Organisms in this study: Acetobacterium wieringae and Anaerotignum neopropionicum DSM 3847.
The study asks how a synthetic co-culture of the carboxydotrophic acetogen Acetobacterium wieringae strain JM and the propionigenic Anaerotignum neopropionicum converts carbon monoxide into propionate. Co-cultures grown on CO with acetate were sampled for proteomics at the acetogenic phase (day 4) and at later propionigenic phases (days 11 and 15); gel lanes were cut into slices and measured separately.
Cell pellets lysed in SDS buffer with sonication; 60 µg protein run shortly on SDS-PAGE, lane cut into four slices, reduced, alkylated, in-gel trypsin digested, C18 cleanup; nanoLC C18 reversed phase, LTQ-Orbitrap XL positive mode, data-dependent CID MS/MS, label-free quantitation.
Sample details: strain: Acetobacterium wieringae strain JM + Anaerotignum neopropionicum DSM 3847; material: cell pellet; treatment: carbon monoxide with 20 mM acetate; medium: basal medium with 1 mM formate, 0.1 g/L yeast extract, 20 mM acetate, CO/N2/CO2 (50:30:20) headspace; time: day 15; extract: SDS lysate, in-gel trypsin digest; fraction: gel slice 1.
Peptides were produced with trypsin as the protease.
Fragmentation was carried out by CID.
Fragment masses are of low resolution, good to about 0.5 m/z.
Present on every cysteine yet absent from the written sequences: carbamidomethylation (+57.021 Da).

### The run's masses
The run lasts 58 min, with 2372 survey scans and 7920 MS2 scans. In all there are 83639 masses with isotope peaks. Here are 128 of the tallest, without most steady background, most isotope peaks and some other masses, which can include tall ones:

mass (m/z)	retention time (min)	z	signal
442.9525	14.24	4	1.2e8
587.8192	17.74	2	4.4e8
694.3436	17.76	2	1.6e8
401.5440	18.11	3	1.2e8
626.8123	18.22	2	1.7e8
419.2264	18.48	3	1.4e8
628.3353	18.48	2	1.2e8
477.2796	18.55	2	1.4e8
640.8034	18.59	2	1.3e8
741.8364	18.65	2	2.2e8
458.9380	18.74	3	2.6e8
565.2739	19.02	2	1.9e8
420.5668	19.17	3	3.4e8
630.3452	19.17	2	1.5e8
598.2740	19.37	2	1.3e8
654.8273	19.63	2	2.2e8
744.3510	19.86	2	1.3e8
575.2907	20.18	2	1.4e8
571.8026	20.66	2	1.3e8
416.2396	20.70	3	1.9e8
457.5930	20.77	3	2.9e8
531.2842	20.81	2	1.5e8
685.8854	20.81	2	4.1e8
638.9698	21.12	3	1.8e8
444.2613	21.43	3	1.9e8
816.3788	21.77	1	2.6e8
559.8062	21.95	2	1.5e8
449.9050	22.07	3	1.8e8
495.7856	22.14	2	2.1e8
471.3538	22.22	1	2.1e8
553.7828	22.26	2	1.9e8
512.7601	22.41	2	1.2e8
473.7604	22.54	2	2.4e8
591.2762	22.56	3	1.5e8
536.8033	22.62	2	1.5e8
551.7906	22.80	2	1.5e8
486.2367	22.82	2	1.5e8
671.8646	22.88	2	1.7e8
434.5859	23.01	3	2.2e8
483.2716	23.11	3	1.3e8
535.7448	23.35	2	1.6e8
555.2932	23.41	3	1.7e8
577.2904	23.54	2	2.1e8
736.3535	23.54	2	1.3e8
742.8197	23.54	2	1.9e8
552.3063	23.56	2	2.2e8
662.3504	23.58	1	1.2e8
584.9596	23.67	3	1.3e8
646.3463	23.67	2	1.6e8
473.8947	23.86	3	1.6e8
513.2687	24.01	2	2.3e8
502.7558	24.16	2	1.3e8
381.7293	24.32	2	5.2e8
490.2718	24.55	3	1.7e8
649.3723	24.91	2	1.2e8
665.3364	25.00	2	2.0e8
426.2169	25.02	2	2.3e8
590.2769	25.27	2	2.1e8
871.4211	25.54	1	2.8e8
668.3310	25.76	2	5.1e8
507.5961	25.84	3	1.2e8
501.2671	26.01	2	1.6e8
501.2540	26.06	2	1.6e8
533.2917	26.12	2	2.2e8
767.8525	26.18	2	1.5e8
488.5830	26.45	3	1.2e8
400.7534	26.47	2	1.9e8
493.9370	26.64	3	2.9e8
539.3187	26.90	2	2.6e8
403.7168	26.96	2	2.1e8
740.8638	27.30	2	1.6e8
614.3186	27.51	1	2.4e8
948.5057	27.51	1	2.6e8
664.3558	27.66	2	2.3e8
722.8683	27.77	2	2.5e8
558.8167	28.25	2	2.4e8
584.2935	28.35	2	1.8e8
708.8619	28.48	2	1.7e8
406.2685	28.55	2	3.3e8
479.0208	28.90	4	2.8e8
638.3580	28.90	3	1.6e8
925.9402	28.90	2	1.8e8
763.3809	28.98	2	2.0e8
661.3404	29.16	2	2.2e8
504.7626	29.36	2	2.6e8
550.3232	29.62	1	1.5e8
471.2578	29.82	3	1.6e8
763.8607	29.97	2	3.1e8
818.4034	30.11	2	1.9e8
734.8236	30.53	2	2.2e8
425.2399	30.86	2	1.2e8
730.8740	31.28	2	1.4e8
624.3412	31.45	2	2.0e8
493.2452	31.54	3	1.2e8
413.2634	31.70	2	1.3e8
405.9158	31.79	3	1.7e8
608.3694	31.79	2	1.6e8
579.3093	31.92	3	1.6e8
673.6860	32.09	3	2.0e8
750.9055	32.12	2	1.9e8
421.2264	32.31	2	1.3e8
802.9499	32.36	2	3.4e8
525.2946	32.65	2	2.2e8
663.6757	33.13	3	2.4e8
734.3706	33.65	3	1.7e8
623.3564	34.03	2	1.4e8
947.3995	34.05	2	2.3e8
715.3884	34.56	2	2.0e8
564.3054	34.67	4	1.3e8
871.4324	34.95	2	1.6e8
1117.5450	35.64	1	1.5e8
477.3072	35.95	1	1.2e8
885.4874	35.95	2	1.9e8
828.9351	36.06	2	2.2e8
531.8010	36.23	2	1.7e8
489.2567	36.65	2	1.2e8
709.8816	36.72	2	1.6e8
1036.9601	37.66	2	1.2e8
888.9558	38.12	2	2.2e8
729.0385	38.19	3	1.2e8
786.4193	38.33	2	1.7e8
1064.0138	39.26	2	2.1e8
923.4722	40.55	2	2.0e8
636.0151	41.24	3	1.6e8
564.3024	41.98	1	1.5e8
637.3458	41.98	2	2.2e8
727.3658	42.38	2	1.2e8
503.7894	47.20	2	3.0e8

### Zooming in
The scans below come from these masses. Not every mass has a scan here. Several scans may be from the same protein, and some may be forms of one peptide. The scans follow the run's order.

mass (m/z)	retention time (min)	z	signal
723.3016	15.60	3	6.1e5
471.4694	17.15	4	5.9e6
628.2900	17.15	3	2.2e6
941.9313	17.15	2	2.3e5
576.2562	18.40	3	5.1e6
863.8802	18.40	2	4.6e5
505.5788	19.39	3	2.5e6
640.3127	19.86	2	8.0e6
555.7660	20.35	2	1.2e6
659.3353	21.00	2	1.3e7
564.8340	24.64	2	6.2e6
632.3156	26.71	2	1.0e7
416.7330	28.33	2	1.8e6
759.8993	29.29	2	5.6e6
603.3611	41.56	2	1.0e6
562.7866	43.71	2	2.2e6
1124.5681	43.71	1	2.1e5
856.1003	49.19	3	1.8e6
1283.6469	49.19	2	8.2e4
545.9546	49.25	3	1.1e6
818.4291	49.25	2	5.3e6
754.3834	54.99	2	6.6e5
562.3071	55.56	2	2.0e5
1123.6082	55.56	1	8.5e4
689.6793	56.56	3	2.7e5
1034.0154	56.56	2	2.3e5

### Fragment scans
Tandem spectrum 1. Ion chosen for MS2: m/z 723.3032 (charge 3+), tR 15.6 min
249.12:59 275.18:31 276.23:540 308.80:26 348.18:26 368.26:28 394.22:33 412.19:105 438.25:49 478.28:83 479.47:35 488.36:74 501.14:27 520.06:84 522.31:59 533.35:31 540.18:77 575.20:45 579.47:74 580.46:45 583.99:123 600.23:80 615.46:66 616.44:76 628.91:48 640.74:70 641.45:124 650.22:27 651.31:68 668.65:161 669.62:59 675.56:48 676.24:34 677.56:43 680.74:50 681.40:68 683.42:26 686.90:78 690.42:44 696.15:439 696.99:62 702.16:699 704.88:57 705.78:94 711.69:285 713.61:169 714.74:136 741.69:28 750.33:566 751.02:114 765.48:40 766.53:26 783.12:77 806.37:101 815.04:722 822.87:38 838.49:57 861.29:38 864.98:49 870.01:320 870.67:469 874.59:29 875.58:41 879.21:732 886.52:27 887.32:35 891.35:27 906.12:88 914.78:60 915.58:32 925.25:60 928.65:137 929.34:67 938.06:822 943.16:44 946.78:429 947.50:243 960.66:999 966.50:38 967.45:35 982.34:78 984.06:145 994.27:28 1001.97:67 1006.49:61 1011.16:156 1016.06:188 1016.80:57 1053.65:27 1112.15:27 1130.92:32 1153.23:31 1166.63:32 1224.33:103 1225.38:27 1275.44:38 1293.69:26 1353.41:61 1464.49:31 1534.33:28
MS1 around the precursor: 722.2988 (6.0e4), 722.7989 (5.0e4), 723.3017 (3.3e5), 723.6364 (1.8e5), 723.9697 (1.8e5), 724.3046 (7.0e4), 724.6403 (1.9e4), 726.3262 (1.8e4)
Matched peaks: 960.66 is y16^2 | 938.06 is b16-H2O^2 | 879.21 is y15^2 | 815.04 is y14^2 | 750.33 is y13^2 | 276.23 is y2 | 946.78 is b16^2 | 870.01 is y15-H2O^2 | 1011.16 is y17^2 | 641.45 is y11^2 | 583.99 is y10^2 | 412.19 is b3 | 705.78 is y12-H2O^2 | 520.06 is y9^2 | 540.18 is b4 | 616.44 is y5 | 488.36 is y4 | 651.31 is b5-H2O | 249.12 is b2 | 887.32 is b7 | 394.22 is b3-H2O | 1166.63 is y10
Hits:
1. M[+15.9949]TYQEAM[+15.9949]DQYGSDKPDTR 99%
Protein: Aspartate--tRNA ligase (aspS, A0ABY6HAA5, Acetobacterium wieringae)

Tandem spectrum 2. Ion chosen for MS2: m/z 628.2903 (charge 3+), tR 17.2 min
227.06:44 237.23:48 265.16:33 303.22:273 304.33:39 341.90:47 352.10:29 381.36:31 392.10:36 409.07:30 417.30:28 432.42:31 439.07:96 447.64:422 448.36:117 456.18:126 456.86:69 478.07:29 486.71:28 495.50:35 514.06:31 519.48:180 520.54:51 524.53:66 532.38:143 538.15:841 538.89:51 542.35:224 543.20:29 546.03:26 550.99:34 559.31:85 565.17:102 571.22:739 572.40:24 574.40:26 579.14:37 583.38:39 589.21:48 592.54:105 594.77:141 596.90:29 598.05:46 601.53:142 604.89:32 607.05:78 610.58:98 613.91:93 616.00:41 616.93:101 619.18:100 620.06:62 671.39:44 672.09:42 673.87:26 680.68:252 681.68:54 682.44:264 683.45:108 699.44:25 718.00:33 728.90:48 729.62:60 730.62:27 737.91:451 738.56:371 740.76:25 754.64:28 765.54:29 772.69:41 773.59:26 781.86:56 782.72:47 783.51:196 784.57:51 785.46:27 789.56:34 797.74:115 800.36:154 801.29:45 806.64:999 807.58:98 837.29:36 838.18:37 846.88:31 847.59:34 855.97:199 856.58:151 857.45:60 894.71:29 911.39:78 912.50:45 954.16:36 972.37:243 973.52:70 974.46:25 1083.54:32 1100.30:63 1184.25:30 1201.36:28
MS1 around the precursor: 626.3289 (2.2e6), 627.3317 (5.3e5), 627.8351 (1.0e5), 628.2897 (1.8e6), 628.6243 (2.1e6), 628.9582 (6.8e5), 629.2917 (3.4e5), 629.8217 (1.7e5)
Matched peaks: 806.64 is y13^2 | 538.15 is y13^3 | 571.22 is y14^3 | 737.91 is y12^2 | 303.22 is y2 | 682.44 is y5 | 680.68 is y11^2 | 972.37 is b9 | 855.97 is y14^2 | 783.51 is y6 | 519.48 is y4 | 800.36 is b7 | 601.53 is b11^2 | 594.77 is y15^3 | 456.18 is y7^2 | 683.45 is y5 13C | 592.54 is b11-H2O^2 | 911.39 is y7 | 973.52 is b9 13C | 784.57 is y6 13C | 520.54 is y4 13C | 801.29 is b7 13C | 912.50 is y7 13C | 671.39 is b6 | 1083.54 is y9 | 432.42 is y3
Hits:
1. TAVHDFEGDQTYSEKR 99%
Protein: Putative cysteine protease YraA (yraA, A0A136WDE8, Anaerotignum neopropionicum)

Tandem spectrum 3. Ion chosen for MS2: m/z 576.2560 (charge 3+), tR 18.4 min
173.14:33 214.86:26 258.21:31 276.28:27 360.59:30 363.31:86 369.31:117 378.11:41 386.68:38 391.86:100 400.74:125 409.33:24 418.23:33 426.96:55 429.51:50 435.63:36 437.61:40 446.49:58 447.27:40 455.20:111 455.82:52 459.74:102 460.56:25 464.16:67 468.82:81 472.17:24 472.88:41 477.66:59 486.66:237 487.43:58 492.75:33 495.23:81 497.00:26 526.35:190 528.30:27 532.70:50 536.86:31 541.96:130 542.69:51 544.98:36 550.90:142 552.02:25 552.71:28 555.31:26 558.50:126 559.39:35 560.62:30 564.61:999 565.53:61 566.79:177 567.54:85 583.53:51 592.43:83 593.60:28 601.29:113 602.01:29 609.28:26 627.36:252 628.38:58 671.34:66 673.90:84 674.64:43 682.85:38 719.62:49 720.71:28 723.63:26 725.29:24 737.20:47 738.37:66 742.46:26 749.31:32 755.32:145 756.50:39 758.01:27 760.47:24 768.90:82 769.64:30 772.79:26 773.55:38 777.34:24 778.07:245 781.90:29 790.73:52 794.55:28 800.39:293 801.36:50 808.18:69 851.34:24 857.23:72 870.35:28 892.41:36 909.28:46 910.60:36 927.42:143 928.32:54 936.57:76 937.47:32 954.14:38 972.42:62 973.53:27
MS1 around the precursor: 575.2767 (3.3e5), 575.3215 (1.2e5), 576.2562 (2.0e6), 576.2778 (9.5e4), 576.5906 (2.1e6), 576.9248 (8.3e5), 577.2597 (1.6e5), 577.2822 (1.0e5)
Against scan 2, this peptide measures about 156.10 Da lighter. Recurring here: scan 2's b6, b7, b9 and b11^2. Shifted by that mass: that scan's y3 to 276.28 (y2 here), y4 to 363.31 (y3 here), y5 to 526.35 (y4 here), y6 to 627.36 (y5 here), y7 to 755.32 (y6 here).
Matched peaks: 800.39 is b7 | 627.36 is y5 | 778.07 is y13^2 | 486.66 is b9^2 | 526.35 is y4 | 755.32 is y6 | 927.42 is y8 | 550.90 is b10^2 | 541.96 is b10-H2O^2 | 400.74 is b7^2 | 601.29 is b11^2 | 455.20 is y8-H2O^2 | 391.86 is b7-H2O^2 | 363.31 is y3 | 673.90 is b12-H2O^2 | 592.43 is b11-H2O^2 | 768.90 is y13-H2O^2 | 671.34 is b6 | 972.42 is b9 | 628.38 is y5 13C | 928.32 is y8 13C | 801.36 is b7 13C | 756.50 is y6 13C | 173.14 is b2 | 258.21 is y2-H2O | 870.35 is y7 | 276.28 is y2 | 973.53 is b9 13C | 609.28 is y5-H2O | 409.33 is b4
Hits:
1. TAVHDFEGDQTYSEK 99%
Protein: Putative cysteine protease YraA (yraA, A0A136WDE8, Anaerotignum neopropionicum)

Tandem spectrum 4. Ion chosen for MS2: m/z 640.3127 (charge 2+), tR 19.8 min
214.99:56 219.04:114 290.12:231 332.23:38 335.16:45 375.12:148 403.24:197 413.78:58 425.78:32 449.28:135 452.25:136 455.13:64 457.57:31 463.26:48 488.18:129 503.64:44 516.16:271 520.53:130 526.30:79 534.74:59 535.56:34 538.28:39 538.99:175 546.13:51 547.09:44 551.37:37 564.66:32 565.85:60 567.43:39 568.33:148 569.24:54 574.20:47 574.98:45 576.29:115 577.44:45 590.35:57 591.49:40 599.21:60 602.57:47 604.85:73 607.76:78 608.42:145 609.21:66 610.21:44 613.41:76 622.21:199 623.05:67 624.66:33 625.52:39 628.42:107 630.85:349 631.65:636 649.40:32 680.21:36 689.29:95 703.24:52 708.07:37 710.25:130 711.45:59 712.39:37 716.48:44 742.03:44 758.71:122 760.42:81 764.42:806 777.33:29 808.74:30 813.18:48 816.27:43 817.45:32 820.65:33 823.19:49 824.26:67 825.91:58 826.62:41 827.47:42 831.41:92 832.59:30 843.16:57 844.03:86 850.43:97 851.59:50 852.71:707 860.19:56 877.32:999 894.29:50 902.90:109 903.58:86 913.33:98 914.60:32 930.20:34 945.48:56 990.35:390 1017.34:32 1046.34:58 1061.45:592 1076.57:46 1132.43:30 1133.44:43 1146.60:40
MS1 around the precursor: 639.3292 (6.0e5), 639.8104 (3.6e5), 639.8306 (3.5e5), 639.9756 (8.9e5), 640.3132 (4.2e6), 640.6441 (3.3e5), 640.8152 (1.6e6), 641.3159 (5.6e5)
Matched peaks: 877.32 is y8 | 764.42 is y7 | 631.65 is prec-H2O^2 | 1061.45 is y10 | 990.35 is y9 | 516.16 is b5 | 290.12 is b3 | 403.24 is b4 | 375.12 is a4 | 449.28 is y4 | 488.18 is a5 | 219.04 is b2 | 831.41 is b8 | 760.42 is b7 | 1046.34 is b10 | 945.48 is b9 | 335.16 is y3 | 1133.44 is b11 | 649.40 is y6 | 832.59 is b8 13C
Hits:
1. AM[+15.9949]ALLDEANTSK 99%
Protein: Hydroxylamine reductase (hcp_2, A0A136WGP4, Anaerotignum neopropionicum)

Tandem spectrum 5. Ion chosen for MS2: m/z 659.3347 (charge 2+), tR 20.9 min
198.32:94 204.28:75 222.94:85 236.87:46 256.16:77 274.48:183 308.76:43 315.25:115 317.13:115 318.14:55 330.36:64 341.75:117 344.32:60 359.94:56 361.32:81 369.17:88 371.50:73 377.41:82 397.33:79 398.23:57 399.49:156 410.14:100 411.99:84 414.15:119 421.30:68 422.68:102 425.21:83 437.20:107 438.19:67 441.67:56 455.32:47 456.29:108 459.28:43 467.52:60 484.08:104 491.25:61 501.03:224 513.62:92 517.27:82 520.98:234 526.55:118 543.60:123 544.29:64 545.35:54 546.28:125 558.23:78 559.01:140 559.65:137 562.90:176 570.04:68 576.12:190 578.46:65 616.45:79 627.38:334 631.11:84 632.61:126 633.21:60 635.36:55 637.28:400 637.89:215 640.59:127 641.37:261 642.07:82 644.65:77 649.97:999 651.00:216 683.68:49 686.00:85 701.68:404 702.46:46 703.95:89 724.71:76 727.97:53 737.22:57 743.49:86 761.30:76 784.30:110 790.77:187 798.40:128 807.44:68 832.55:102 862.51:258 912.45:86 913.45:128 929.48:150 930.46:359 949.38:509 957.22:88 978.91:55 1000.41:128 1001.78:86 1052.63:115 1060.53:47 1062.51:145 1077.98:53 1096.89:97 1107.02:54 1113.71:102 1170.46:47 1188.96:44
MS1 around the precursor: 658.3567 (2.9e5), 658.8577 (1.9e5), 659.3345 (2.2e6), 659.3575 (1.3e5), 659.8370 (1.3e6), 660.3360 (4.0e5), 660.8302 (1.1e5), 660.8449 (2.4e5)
Matched peaks: 649.97 is prec-H2O^2 | 949.38 is y8 | 862.51 is y7 | 929.48 is b9 | 1062.51 is y9 | 456.29 is b5 | 369.17 is b4 | 912.45 is b9-NH3 | 761.30 is y6
Hits:
1. VGVLSTENEDVR 99%
Protein: Hydroxylamine reductase (hcp_2, A0A136WGP4, Anaerotignum neopropionicum)

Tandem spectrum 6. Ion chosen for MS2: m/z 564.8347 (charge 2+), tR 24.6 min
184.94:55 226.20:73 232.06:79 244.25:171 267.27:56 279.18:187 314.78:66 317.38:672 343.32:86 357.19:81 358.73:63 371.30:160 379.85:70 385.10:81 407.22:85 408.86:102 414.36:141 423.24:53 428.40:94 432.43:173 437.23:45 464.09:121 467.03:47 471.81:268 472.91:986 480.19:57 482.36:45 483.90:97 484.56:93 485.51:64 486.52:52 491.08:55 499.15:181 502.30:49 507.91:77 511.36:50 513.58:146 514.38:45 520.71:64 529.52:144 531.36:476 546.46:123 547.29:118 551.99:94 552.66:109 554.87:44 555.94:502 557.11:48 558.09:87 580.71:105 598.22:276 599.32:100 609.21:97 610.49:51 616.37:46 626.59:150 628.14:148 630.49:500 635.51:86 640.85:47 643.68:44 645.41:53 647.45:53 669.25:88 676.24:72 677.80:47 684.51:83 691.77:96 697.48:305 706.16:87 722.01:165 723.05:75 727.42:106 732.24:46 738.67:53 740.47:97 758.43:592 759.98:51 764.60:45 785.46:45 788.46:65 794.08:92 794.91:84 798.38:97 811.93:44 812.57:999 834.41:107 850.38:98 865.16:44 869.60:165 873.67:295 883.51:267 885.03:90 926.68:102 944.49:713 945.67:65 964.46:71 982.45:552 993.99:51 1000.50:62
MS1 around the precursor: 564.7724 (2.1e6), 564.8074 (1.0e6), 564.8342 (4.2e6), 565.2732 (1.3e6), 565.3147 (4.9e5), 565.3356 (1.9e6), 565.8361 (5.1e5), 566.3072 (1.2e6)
Matched peaks: 812.57 is b8 | 472.91 is y9^2 | 944.49 is y9 | 317.38 is y3 | 758.43 is y7 | 982.45 is b10 | 555.94 is prec-H2O^2 | 630.49 is y6 | 531.36 is y5 | 697.48 is b7 | 873.67 is y8 | 598.22 is b6 | 883.51 is b9 | 499.15 is b5 | 432.43 is y4 | 371.30 is b4 | 529.52 is y10^2 | 414.36 is y4-H2O | 599.32 is b6 13C | 740.47 is y7-H2O | 343.32 is a4 | 945.67 is y9 13C | 482.36 is b5-NH3
Hits:
1. ALADKVVDAVK 99%
Protein: Hydroxylamine reductase (hcp_2, A0A136WGP4, Anaerotignum neopropionicum)

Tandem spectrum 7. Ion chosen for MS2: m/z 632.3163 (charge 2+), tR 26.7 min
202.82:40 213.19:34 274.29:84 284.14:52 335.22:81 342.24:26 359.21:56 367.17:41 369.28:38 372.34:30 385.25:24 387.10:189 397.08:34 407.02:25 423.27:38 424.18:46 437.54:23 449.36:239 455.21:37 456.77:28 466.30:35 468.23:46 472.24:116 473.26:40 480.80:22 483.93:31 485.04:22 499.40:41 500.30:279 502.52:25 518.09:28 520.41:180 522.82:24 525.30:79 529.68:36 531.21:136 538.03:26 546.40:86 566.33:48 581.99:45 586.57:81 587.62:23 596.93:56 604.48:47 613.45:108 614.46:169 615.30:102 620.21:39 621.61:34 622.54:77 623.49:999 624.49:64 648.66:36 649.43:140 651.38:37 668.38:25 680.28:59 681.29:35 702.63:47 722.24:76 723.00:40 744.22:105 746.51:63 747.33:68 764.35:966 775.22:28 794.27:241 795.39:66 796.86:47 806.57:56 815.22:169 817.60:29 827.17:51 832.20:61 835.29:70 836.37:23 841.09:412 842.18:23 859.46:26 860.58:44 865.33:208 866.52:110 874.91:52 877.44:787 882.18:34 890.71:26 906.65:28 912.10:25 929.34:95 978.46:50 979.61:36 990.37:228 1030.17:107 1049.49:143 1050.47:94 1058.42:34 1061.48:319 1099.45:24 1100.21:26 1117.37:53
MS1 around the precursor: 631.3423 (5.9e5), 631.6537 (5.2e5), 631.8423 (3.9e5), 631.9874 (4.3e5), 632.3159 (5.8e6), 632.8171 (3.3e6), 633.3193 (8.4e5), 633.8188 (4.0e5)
Relative to scan 4, this peptide measures about 15.99 Da lighter. Shared peaks include scan 4's y3, y4, y6, y7, y8, y9 and y10. Moved by the same mass: that scan's b3 to 274.29, b4 to 387.10, b5 to 500.30, b7 to 744.22, b8 to 815.22.
Matched peaks: 623.49 is prec-H2O^2 | 764.35 is y7 | 877.44 is y8 | 1061.48 is y10 | 500.30 is b5 | 449.36 is y4 | 990.37 is y9 | 387.10 is b4 | 520.41 is y5 | 815.22 is b8 | 649.43 is y6 | 531.21 is y10^2 | 472.24 is a5 | 744.22 is b7 | 929.34 is b9 | 274.29 is b3 | 335.22 is y3 | 359.21 is a4 | 1117.37 is b11 | 369.28 is b4-H2O | 859.46 is y8-H2O | 1099.45 is b11-H2O
Hits:
1. AMALLDEANTSK 99%
Protein: Hydroxylamine reductase (hcp_2, A0A136WGP4, Anaerotignum neopropionicum)

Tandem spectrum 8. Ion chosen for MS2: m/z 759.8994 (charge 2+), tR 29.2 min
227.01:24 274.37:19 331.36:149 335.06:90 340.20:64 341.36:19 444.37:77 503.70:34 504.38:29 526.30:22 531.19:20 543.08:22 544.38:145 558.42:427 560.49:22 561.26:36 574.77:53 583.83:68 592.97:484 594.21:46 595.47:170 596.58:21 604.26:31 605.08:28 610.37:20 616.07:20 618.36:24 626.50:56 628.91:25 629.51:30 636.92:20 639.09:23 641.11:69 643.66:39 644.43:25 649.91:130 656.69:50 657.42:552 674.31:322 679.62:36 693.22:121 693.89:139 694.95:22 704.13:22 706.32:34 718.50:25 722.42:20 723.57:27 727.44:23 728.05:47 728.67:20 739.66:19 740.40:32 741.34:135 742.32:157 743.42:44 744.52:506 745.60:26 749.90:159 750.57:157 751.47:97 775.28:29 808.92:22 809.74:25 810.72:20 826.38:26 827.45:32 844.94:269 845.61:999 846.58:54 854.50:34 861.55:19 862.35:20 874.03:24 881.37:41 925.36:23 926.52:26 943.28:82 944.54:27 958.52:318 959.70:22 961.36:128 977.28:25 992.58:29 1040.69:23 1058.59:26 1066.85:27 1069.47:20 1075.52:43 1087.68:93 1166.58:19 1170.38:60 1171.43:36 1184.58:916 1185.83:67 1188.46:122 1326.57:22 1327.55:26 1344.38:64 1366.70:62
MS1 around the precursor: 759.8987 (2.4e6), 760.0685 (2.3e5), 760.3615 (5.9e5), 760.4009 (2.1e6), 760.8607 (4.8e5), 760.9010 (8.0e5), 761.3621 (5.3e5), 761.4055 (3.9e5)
Matched peaks: 845.61 is y8 | 1184.58 is y11 | 657.42 is y6 | 744.52 is y7 | 592.97 is y11^2 | 558.42 is y5 | 674.31 is b6 | 958.52 is y9 | 750.57 is prec-H2O^2 | 331.36 is y3 | 544.38 is y10^2 or b5-NH3 | 649.91 is y12^2 | 961.36 is b9 | 1188.46 is b11 | 1087.68 is y10 | 335.06 is b3 | 943.28 is b9-H2O | 444.37 is y4 | 846.58 is y8 13C | 1075.52 is b10 | 561.26 is b5 | 827.45 is y8-H2O | 775.28 is b7 | 944.54 is b9-NH3 | 745.60 is y7 13C | 1058.59 is b10-NH3 | 727.44 is y7-NH3 | 959.70 is y9 13C | 543.08 is b5-H2O | 862.35 is b8 | 1166.58 is y11-H2O
Hits:
1. YGNPEITSVNIGVR 99%
Protein: Hydroxylamine reductase (hcp_2, A0A136WGP4, Anaerotignum neopropionicum)

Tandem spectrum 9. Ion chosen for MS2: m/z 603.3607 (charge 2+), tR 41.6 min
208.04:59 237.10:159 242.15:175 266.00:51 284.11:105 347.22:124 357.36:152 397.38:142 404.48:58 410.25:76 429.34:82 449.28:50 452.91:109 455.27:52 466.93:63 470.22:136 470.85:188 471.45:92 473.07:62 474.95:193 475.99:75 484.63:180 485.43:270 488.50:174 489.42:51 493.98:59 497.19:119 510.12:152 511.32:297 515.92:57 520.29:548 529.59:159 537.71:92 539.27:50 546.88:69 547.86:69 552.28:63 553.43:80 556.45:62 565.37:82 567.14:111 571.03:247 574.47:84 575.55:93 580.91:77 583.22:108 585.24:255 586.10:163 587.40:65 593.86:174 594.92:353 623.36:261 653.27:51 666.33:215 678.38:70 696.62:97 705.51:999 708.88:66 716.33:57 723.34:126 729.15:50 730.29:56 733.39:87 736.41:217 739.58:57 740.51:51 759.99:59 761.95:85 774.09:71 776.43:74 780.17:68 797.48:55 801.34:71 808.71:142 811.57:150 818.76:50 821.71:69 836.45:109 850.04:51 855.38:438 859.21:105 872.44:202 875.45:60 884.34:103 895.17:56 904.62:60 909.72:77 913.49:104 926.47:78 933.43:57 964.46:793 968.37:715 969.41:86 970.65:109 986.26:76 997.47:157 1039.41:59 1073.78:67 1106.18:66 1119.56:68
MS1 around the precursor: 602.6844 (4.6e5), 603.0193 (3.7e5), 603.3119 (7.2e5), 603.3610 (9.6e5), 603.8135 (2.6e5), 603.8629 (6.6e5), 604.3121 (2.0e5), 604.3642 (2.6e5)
Matched peaks: 964.46 is y8 | 623.36 is y5 | 736.41 is y6 | 242.15 is b2 | 510.12 is y4 | 470.22 is b4 | 347.22 is y3 | 583.22 is b5 | 565.37 is b5-H2O | 678.38 is b6-H2O | 546.88 is y9^2
Hits:
1. LQDLLIYTVK 80%
2. LQDLLIYVTK 5%

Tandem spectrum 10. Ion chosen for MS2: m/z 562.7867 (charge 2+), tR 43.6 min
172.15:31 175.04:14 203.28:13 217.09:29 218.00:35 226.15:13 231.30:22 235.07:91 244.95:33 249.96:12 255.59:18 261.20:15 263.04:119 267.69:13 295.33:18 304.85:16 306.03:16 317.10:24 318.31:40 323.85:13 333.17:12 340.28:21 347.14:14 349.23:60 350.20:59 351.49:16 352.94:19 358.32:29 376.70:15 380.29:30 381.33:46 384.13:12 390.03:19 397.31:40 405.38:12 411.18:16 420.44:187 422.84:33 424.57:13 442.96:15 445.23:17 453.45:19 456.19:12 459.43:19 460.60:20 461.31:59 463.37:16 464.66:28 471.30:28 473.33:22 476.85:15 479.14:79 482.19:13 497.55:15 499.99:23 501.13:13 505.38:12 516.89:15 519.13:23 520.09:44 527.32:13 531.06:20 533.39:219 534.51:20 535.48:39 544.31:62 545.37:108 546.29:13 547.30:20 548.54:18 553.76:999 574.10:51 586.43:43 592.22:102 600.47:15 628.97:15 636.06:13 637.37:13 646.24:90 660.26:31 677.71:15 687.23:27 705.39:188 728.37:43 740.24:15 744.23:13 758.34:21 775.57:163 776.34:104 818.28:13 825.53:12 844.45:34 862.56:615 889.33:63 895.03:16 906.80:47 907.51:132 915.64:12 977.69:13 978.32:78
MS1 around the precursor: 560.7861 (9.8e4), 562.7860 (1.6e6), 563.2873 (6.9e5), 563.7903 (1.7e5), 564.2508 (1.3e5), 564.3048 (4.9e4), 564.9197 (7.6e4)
Matched peaks: 553.76 is prec-H2O^2 | 862.56 is y8 | 533.39 is y5 | 705.39 is b6 | 420.44 is y4 | 775.57 is y7 | 907.51 is b8 | 263.04 is b2 | 592.22 is b5 | 235.07 is a2 | 646.24 is y6 | 479.14 is b4 | 889.33 is b8-H2O | 349.23 is y3 | 461.31 is b4-H2O | 218.00 is y2 | 844.45 is y8-H2O | 687.23 is b6-H2O | 534.51 is y5 13C
Hits:
1. DFSEIIAMAK 99%
Protein: Hydroxylamine reductase (hcp_2, A0A136WGP4, Anaerotignum neopropionicum)

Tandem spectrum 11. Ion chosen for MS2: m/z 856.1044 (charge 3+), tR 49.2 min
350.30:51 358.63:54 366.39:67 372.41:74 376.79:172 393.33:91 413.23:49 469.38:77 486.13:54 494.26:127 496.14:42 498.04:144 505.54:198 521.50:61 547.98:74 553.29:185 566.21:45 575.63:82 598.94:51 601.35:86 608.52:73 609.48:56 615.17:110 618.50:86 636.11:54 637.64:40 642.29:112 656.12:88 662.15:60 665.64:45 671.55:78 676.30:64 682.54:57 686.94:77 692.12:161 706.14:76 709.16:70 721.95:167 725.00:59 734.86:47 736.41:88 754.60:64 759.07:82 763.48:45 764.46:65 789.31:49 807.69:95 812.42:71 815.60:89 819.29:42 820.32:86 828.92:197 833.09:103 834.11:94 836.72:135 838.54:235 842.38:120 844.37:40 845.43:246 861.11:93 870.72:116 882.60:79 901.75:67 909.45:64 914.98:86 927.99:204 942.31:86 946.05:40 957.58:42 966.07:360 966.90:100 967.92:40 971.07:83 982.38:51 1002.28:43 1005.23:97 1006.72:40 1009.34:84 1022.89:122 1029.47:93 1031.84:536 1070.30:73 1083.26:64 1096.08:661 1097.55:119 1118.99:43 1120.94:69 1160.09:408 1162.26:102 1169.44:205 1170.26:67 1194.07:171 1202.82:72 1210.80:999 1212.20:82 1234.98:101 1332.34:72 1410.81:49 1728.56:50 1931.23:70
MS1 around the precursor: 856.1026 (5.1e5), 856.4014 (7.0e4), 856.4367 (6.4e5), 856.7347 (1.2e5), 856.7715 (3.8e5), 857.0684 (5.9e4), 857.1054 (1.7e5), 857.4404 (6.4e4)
Matched peaks: 1210.80 is b22^2 | 1096.08 is b20^2 | 1031.84 is b19^2 | 1160.09 is b21^2 | 966.07 is b18^2 | 845.43 is b16^2 | 838.54 is a9 | 1169.44 is y21^2 | 836.72 is b16-H2O^2 | 909.45 is b17^2 | 636.11 is y5 | 496.14 is b5
Hits:
1. NNPGILISGHDLTDLEQLMEQTK 99%
Protein: Hydroxylamine reductase (hcp_2, A0A136WGP4, Anaerotignum neopropionicum)

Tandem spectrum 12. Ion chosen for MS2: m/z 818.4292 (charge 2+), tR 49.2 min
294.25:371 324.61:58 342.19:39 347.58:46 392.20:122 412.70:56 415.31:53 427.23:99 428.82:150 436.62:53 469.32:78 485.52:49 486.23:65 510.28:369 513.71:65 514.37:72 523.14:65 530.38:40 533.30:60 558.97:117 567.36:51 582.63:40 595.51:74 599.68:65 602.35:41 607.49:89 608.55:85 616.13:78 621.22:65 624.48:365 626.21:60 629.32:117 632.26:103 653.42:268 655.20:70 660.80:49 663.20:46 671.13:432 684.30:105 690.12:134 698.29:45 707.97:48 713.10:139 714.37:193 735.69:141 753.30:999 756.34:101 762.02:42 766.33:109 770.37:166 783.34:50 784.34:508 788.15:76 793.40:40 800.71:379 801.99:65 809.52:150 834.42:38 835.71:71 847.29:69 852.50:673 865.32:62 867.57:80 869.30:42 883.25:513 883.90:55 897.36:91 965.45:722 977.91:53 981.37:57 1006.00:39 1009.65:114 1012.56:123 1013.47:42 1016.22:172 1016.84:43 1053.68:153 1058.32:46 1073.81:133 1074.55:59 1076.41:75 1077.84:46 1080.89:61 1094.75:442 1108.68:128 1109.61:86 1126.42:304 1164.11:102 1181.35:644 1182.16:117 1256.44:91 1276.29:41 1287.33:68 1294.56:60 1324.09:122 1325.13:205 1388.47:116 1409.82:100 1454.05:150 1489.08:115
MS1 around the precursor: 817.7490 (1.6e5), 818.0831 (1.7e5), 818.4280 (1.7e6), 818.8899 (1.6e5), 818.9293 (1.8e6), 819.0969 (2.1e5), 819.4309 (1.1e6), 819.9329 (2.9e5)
Matched peaks: 753.30 is y6 | 965.45 is y8 | 852.50 is y7 | 1181.35 is y10 | 883.25 is b8 | 784.34 is b7 | 1094.75 is y9 | 671.13 is b6 | 294.25 is y2 | 510.28 is y4 | 624.48 is y5 | 1126.42 is b10 | 653.42 is b6-H2O | 809.52 is prec-H2O^2 | 1108.68 is b10-H2O | 1012.56 is b9 | 1182.16 is y10 13C | 766.33 is b7-H2O | 1409.82 is y12 | 427.23 is a4 | 1076.41 is y9-H2O | 514.37 is a5 | 865.32 is b8-H2O | 1294.56 is y11 | 1013.47 is b9 13C | 762.02 is y13^2 | 342.19 is b3 | 834.42 is y7-H2O
Hits:
1. LIDLSEIVENSEFK 99%
Protein: Aspartate--tRNA ligase (aspS, A0ABY6HAA5, Acetobacterium wieringae)

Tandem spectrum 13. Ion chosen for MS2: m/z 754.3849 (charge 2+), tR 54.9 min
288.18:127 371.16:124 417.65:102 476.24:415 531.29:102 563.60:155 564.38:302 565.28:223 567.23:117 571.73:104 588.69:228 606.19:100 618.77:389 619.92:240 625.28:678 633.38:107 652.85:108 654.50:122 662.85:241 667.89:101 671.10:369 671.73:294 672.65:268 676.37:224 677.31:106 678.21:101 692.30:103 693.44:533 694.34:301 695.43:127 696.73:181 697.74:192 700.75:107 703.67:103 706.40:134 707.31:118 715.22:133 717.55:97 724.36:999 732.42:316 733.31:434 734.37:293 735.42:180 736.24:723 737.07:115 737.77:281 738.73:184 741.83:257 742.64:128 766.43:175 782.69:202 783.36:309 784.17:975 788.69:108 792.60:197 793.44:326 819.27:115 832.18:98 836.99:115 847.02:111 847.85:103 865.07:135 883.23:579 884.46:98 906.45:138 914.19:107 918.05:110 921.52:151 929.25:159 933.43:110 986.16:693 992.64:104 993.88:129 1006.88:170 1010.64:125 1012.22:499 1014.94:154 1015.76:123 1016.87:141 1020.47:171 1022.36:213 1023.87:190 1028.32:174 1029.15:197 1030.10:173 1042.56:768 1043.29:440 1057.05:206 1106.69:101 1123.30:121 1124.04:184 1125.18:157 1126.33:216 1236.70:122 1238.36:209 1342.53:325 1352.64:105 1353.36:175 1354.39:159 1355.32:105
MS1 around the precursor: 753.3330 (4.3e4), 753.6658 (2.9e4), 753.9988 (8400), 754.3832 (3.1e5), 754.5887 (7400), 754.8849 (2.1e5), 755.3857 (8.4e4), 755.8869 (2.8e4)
Compared with scan 12, this peptide measures about 128.09 Da lighter. Recurring here: that scan's b6, b7, b8, b9 and b10. Moved by the same mass: scan 12's y6 to 625.28 (y5 here), y7 to 724.36 (y6 here).
Matched peaks: 724.36 is y6 | 784.17 is b7 | 625.28 is y5 | 883.23 is b8 | 1012.22 is b9 | 671.10 is b6 | 1342.53 is b12 | 1126.33 is b10
Hits:
1. LIDLSEIVENSEF 98%
Protein: Aspartate--tRNA ligase (aspS, A0ABY6HAA5, Acetobacterium wieringae)

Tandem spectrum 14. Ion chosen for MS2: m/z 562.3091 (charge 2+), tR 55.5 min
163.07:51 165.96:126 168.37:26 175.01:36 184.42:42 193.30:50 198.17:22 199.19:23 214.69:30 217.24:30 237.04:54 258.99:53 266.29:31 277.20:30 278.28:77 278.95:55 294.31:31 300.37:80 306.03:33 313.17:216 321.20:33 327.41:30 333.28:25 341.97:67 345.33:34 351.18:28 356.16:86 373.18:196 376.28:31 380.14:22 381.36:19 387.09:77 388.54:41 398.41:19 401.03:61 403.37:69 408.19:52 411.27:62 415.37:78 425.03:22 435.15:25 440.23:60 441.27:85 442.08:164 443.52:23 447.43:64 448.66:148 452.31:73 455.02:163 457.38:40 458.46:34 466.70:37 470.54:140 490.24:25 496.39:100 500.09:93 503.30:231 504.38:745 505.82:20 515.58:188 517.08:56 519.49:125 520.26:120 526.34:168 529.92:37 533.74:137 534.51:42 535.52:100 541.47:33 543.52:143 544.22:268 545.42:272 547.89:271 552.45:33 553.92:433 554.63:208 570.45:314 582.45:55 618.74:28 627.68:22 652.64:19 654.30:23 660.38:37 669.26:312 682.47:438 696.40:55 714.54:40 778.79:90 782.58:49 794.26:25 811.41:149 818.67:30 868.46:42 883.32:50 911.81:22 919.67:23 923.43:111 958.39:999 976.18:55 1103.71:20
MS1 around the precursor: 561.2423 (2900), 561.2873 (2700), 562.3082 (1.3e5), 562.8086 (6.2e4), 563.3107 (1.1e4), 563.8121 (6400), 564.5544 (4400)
Matched peaks: 958.39 is b8 | 682.47 is b6 | 570.45 is y4 | 669.26 is y5 | 313.17 is y2 | 526.34 is a5 | 442.08 is y3 | 455.02 is b4 | 811.41 is b7 | 165.96 is y1
Hits:
1. VIEIVQEFF 99%
Protein: Putative cysteine protease YraA (yraA, A0A136WDE8, Anaerotignum neopropionicum)

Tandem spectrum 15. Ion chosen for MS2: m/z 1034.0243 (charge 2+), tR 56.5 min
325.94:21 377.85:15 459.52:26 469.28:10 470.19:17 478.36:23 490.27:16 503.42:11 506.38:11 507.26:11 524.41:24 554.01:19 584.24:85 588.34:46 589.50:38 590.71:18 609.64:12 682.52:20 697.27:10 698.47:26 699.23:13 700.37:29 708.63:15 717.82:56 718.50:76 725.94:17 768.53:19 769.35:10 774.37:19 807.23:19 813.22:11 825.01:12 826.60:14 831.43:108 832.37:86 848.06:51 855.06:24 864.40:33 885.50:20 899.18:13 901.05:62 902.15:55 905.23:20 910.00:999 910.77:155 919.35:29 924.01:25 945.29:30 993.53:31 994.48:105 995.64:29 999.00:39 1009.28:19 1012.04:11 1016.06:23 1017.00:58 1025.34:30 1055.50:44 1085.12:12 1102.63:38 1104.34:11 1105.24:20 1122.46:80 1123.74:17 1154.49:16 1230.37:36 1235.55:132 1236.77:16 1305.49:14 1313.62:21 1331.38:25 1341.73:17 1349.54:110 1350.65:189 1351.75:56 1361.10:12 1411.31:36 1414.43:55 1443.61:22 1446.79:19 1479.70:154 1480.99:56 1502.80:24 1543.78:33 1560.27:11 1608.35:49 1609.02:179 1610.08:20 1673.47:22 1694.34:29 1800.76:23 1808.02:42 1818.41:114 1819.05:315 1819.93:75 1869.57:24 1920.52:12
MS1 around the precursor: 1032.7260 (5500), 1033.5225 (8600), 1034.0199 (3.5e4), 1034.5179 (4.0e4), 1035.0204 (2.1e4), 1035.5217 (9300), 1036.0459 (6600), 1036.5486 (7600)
Matched peaks: 910.00 is y15^2 | 1819.05 is y15 | 1350.65 is y11 | 1609.02 is y13 | 1479.70 is y12 | 1235.55 is y10 | 1349.54 is b11 | 831.43 is y7 | 994.48 is y8 | 1122.46 is y9 | 718.50 is y6 | 1819.93 is y15 13C | 1351.75 is y11 13C | 588.34 is b5 | 1055.50 is b9-H2O | 945.29 is b8 | 700.37 is y6-H2O | 995.64 is y8 13C | 1800.76 is y15-H2O | 1610.08 is y13 13C
Hits:
1. TM[+15.9949]PLEEDLQYLETDLLK 90%
Protein: Aspartate--tRNA ligase (aspS, A0ABY6HAA5, Acetobacterium wieringae)

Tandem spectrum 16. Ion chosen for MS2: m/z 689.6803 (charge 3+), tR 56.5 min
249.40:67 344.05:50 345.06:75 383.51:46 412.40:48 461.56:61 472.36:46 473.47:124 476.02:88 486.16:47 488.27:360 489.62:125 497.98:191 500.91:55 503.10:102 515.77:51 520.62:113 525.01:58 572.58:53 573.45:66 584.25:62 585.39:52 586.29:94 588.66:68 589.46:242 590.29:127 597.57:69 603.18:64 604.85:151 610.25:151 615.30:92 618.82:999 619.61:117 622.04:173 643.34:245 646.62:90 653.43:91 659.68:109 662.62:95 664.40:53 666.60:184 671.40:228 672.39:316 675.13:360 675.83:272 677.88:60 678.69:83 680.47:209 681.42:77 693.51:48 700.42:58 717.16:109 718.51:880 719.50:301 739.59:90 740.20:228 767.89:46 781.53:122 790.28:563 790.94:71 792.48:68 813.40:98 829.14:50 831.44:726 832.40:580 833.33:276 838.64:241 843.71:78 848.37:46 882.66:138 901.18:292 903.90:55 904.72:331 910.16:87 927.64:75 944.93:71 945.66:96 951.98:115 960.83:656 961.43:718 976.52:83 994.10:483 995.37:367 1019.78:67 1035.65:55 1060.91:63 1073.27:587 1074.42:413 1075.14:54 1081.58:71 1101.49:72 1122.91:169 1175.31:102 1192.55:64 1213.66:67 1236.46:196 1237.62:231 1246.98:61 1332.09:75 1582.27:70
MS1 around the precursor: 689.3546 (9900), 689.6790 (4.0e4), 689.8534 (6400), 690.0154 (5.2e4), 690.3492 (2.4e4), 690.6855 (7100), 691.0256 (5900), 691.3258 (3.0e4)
Same neutral mass as scan 15, in a different charge state and at about the same time. The peaks in common include that scan's y6, y7 and y15^2.
Matched peaks: 618.82 is b10^2 or y10^2 | 718.51 is y6 | 831.44 is y7 | 961.43 is b16^2 | 1073.27 is b9 | 790.28 is b13^2 | 1074.42 is b9 13C | 488.27 is y4 | 675.13 is b11^2 | 904.72 is b15^2 | 719.50 is y6 13C | 901.18 is y15-H2O^2 | 589.46 is y5 | 740.20 is b12^2 or y12^2 | 1236.46 is b10 | 497.98 is y8^2 | 473.47 is b8^2 | 781.53 is b13-H2O^2 | 951.98 is b16-H2O^2 | 717.16 is b6 | 813.40 is y7-H2O | 910.16 is y15^2 | 976.52 is y8-H2O | 700.42 is y6-H2O
Hits:
1. TM[+15.9949]PLEEDLQYLETDLLK 99%
Protein: Aspartate--tRNA ligase (aspS, A0ABY6HAA5, Acetobacterium wieringae)

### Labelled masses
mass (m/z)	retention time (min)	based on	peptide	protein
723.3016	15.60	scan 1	M[+15.9949]TYQEAM[+15.9949]DQYGSDKPDTR	aspS
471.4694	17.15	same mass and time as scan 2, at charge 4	TAVHDFEGDQTYSEKR	yraA
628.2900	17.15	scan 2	TAVHDFEGDQTYSEKR	yraA
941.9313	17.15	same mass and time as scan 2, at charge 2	TAVHDFEGDQTYSEKR	yraA
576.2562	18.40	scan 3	TAVHDFEGDQTYSEK	yraA
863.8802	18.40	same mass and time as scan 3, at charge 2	TAVHDFEGDQTYSEK	yraA
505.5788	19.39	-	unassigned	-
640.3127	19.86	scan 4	AM[+15.9949]ALLDEANTSK	Hydroxylamine reductase (A0A136WGP4)
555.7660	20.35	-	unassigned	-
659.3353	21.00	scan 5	VGVLSTENEDVR	Hydroxylamine reductase (A0A136WGP4)
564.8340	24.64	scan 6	ALADKVVDAVK	Hydroxylamine reductase (A0A136WGP4)
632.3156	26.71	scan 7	AMALLDEANTSK	Hydroxylamine reductase (A0A136WGP4)
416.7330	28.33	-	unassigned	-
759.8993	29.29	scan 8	YGNPEITSVNIGVR	Hydroxylamine reductase (A0A136WGP4)
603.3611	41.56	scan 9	LQDLLIYTVK (uncertain)	-
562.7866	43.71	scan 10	DFSEIIAMAK	Hydroxylamine reductase (A0A136WGP4)
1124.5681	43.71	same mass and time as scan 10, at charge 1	DFSEIIAMAK	Hydroxylamine reductase (A0A136WGP4)
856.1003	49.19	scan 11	NNPGILISGHDLTDLEQLMEQTK	Hydroxylamine reductase (A0A136WGP4)
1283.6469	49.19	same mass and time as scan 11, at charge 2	NNPGILISGHDLTDLEQLMEQTK	Hydroxylamine reductase (A0A136WGP4)
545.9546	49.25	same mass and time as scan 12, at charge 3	LIDLSEIVENSEFK	aspS
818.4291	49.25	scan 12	LIDLSEIVENSEFK	aspS
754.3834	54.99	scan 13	LIDLSEIVENSEF	aspS
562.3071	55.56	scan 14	VIEIVQEFF	yraA
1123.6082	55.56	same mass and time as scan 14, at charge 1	VIEIVQEFF	yraA
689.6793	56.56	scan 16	TM[+15.9949]PLEEDLQYLETDLLK	aspS
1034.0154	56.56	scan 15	TM[+15.9949]PLEEDLQYLETDLLK	aspS

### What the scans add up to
- Scans 1, 12, 13, 15 and 16: 4 peptides of Aspartate--tRNA ligase (aspS, A0ABY6HAA5, Acetobacterium wieringae). These scans cover residues 277-294, 299-312 and 455-471 of its 589 residues.
- Scans 2, 3 and 14: 3 peptides of Putative cysteine protease YraA (yraA, A0A136WDE8, Anaerotignum neopropionicum). These scans cover residues 47-62 and 100-108 of its 192 residues.
- Scans 4, 5, 6, 7, 8, 10 and 11: 6 peptides of Hydroxylamine reductase (hcp_2, A0A136WGP4, Anaerotignum neopropionicum). These scans cover residues 126-137, 202-250, 341-350 and 374-384 of its 543 residues.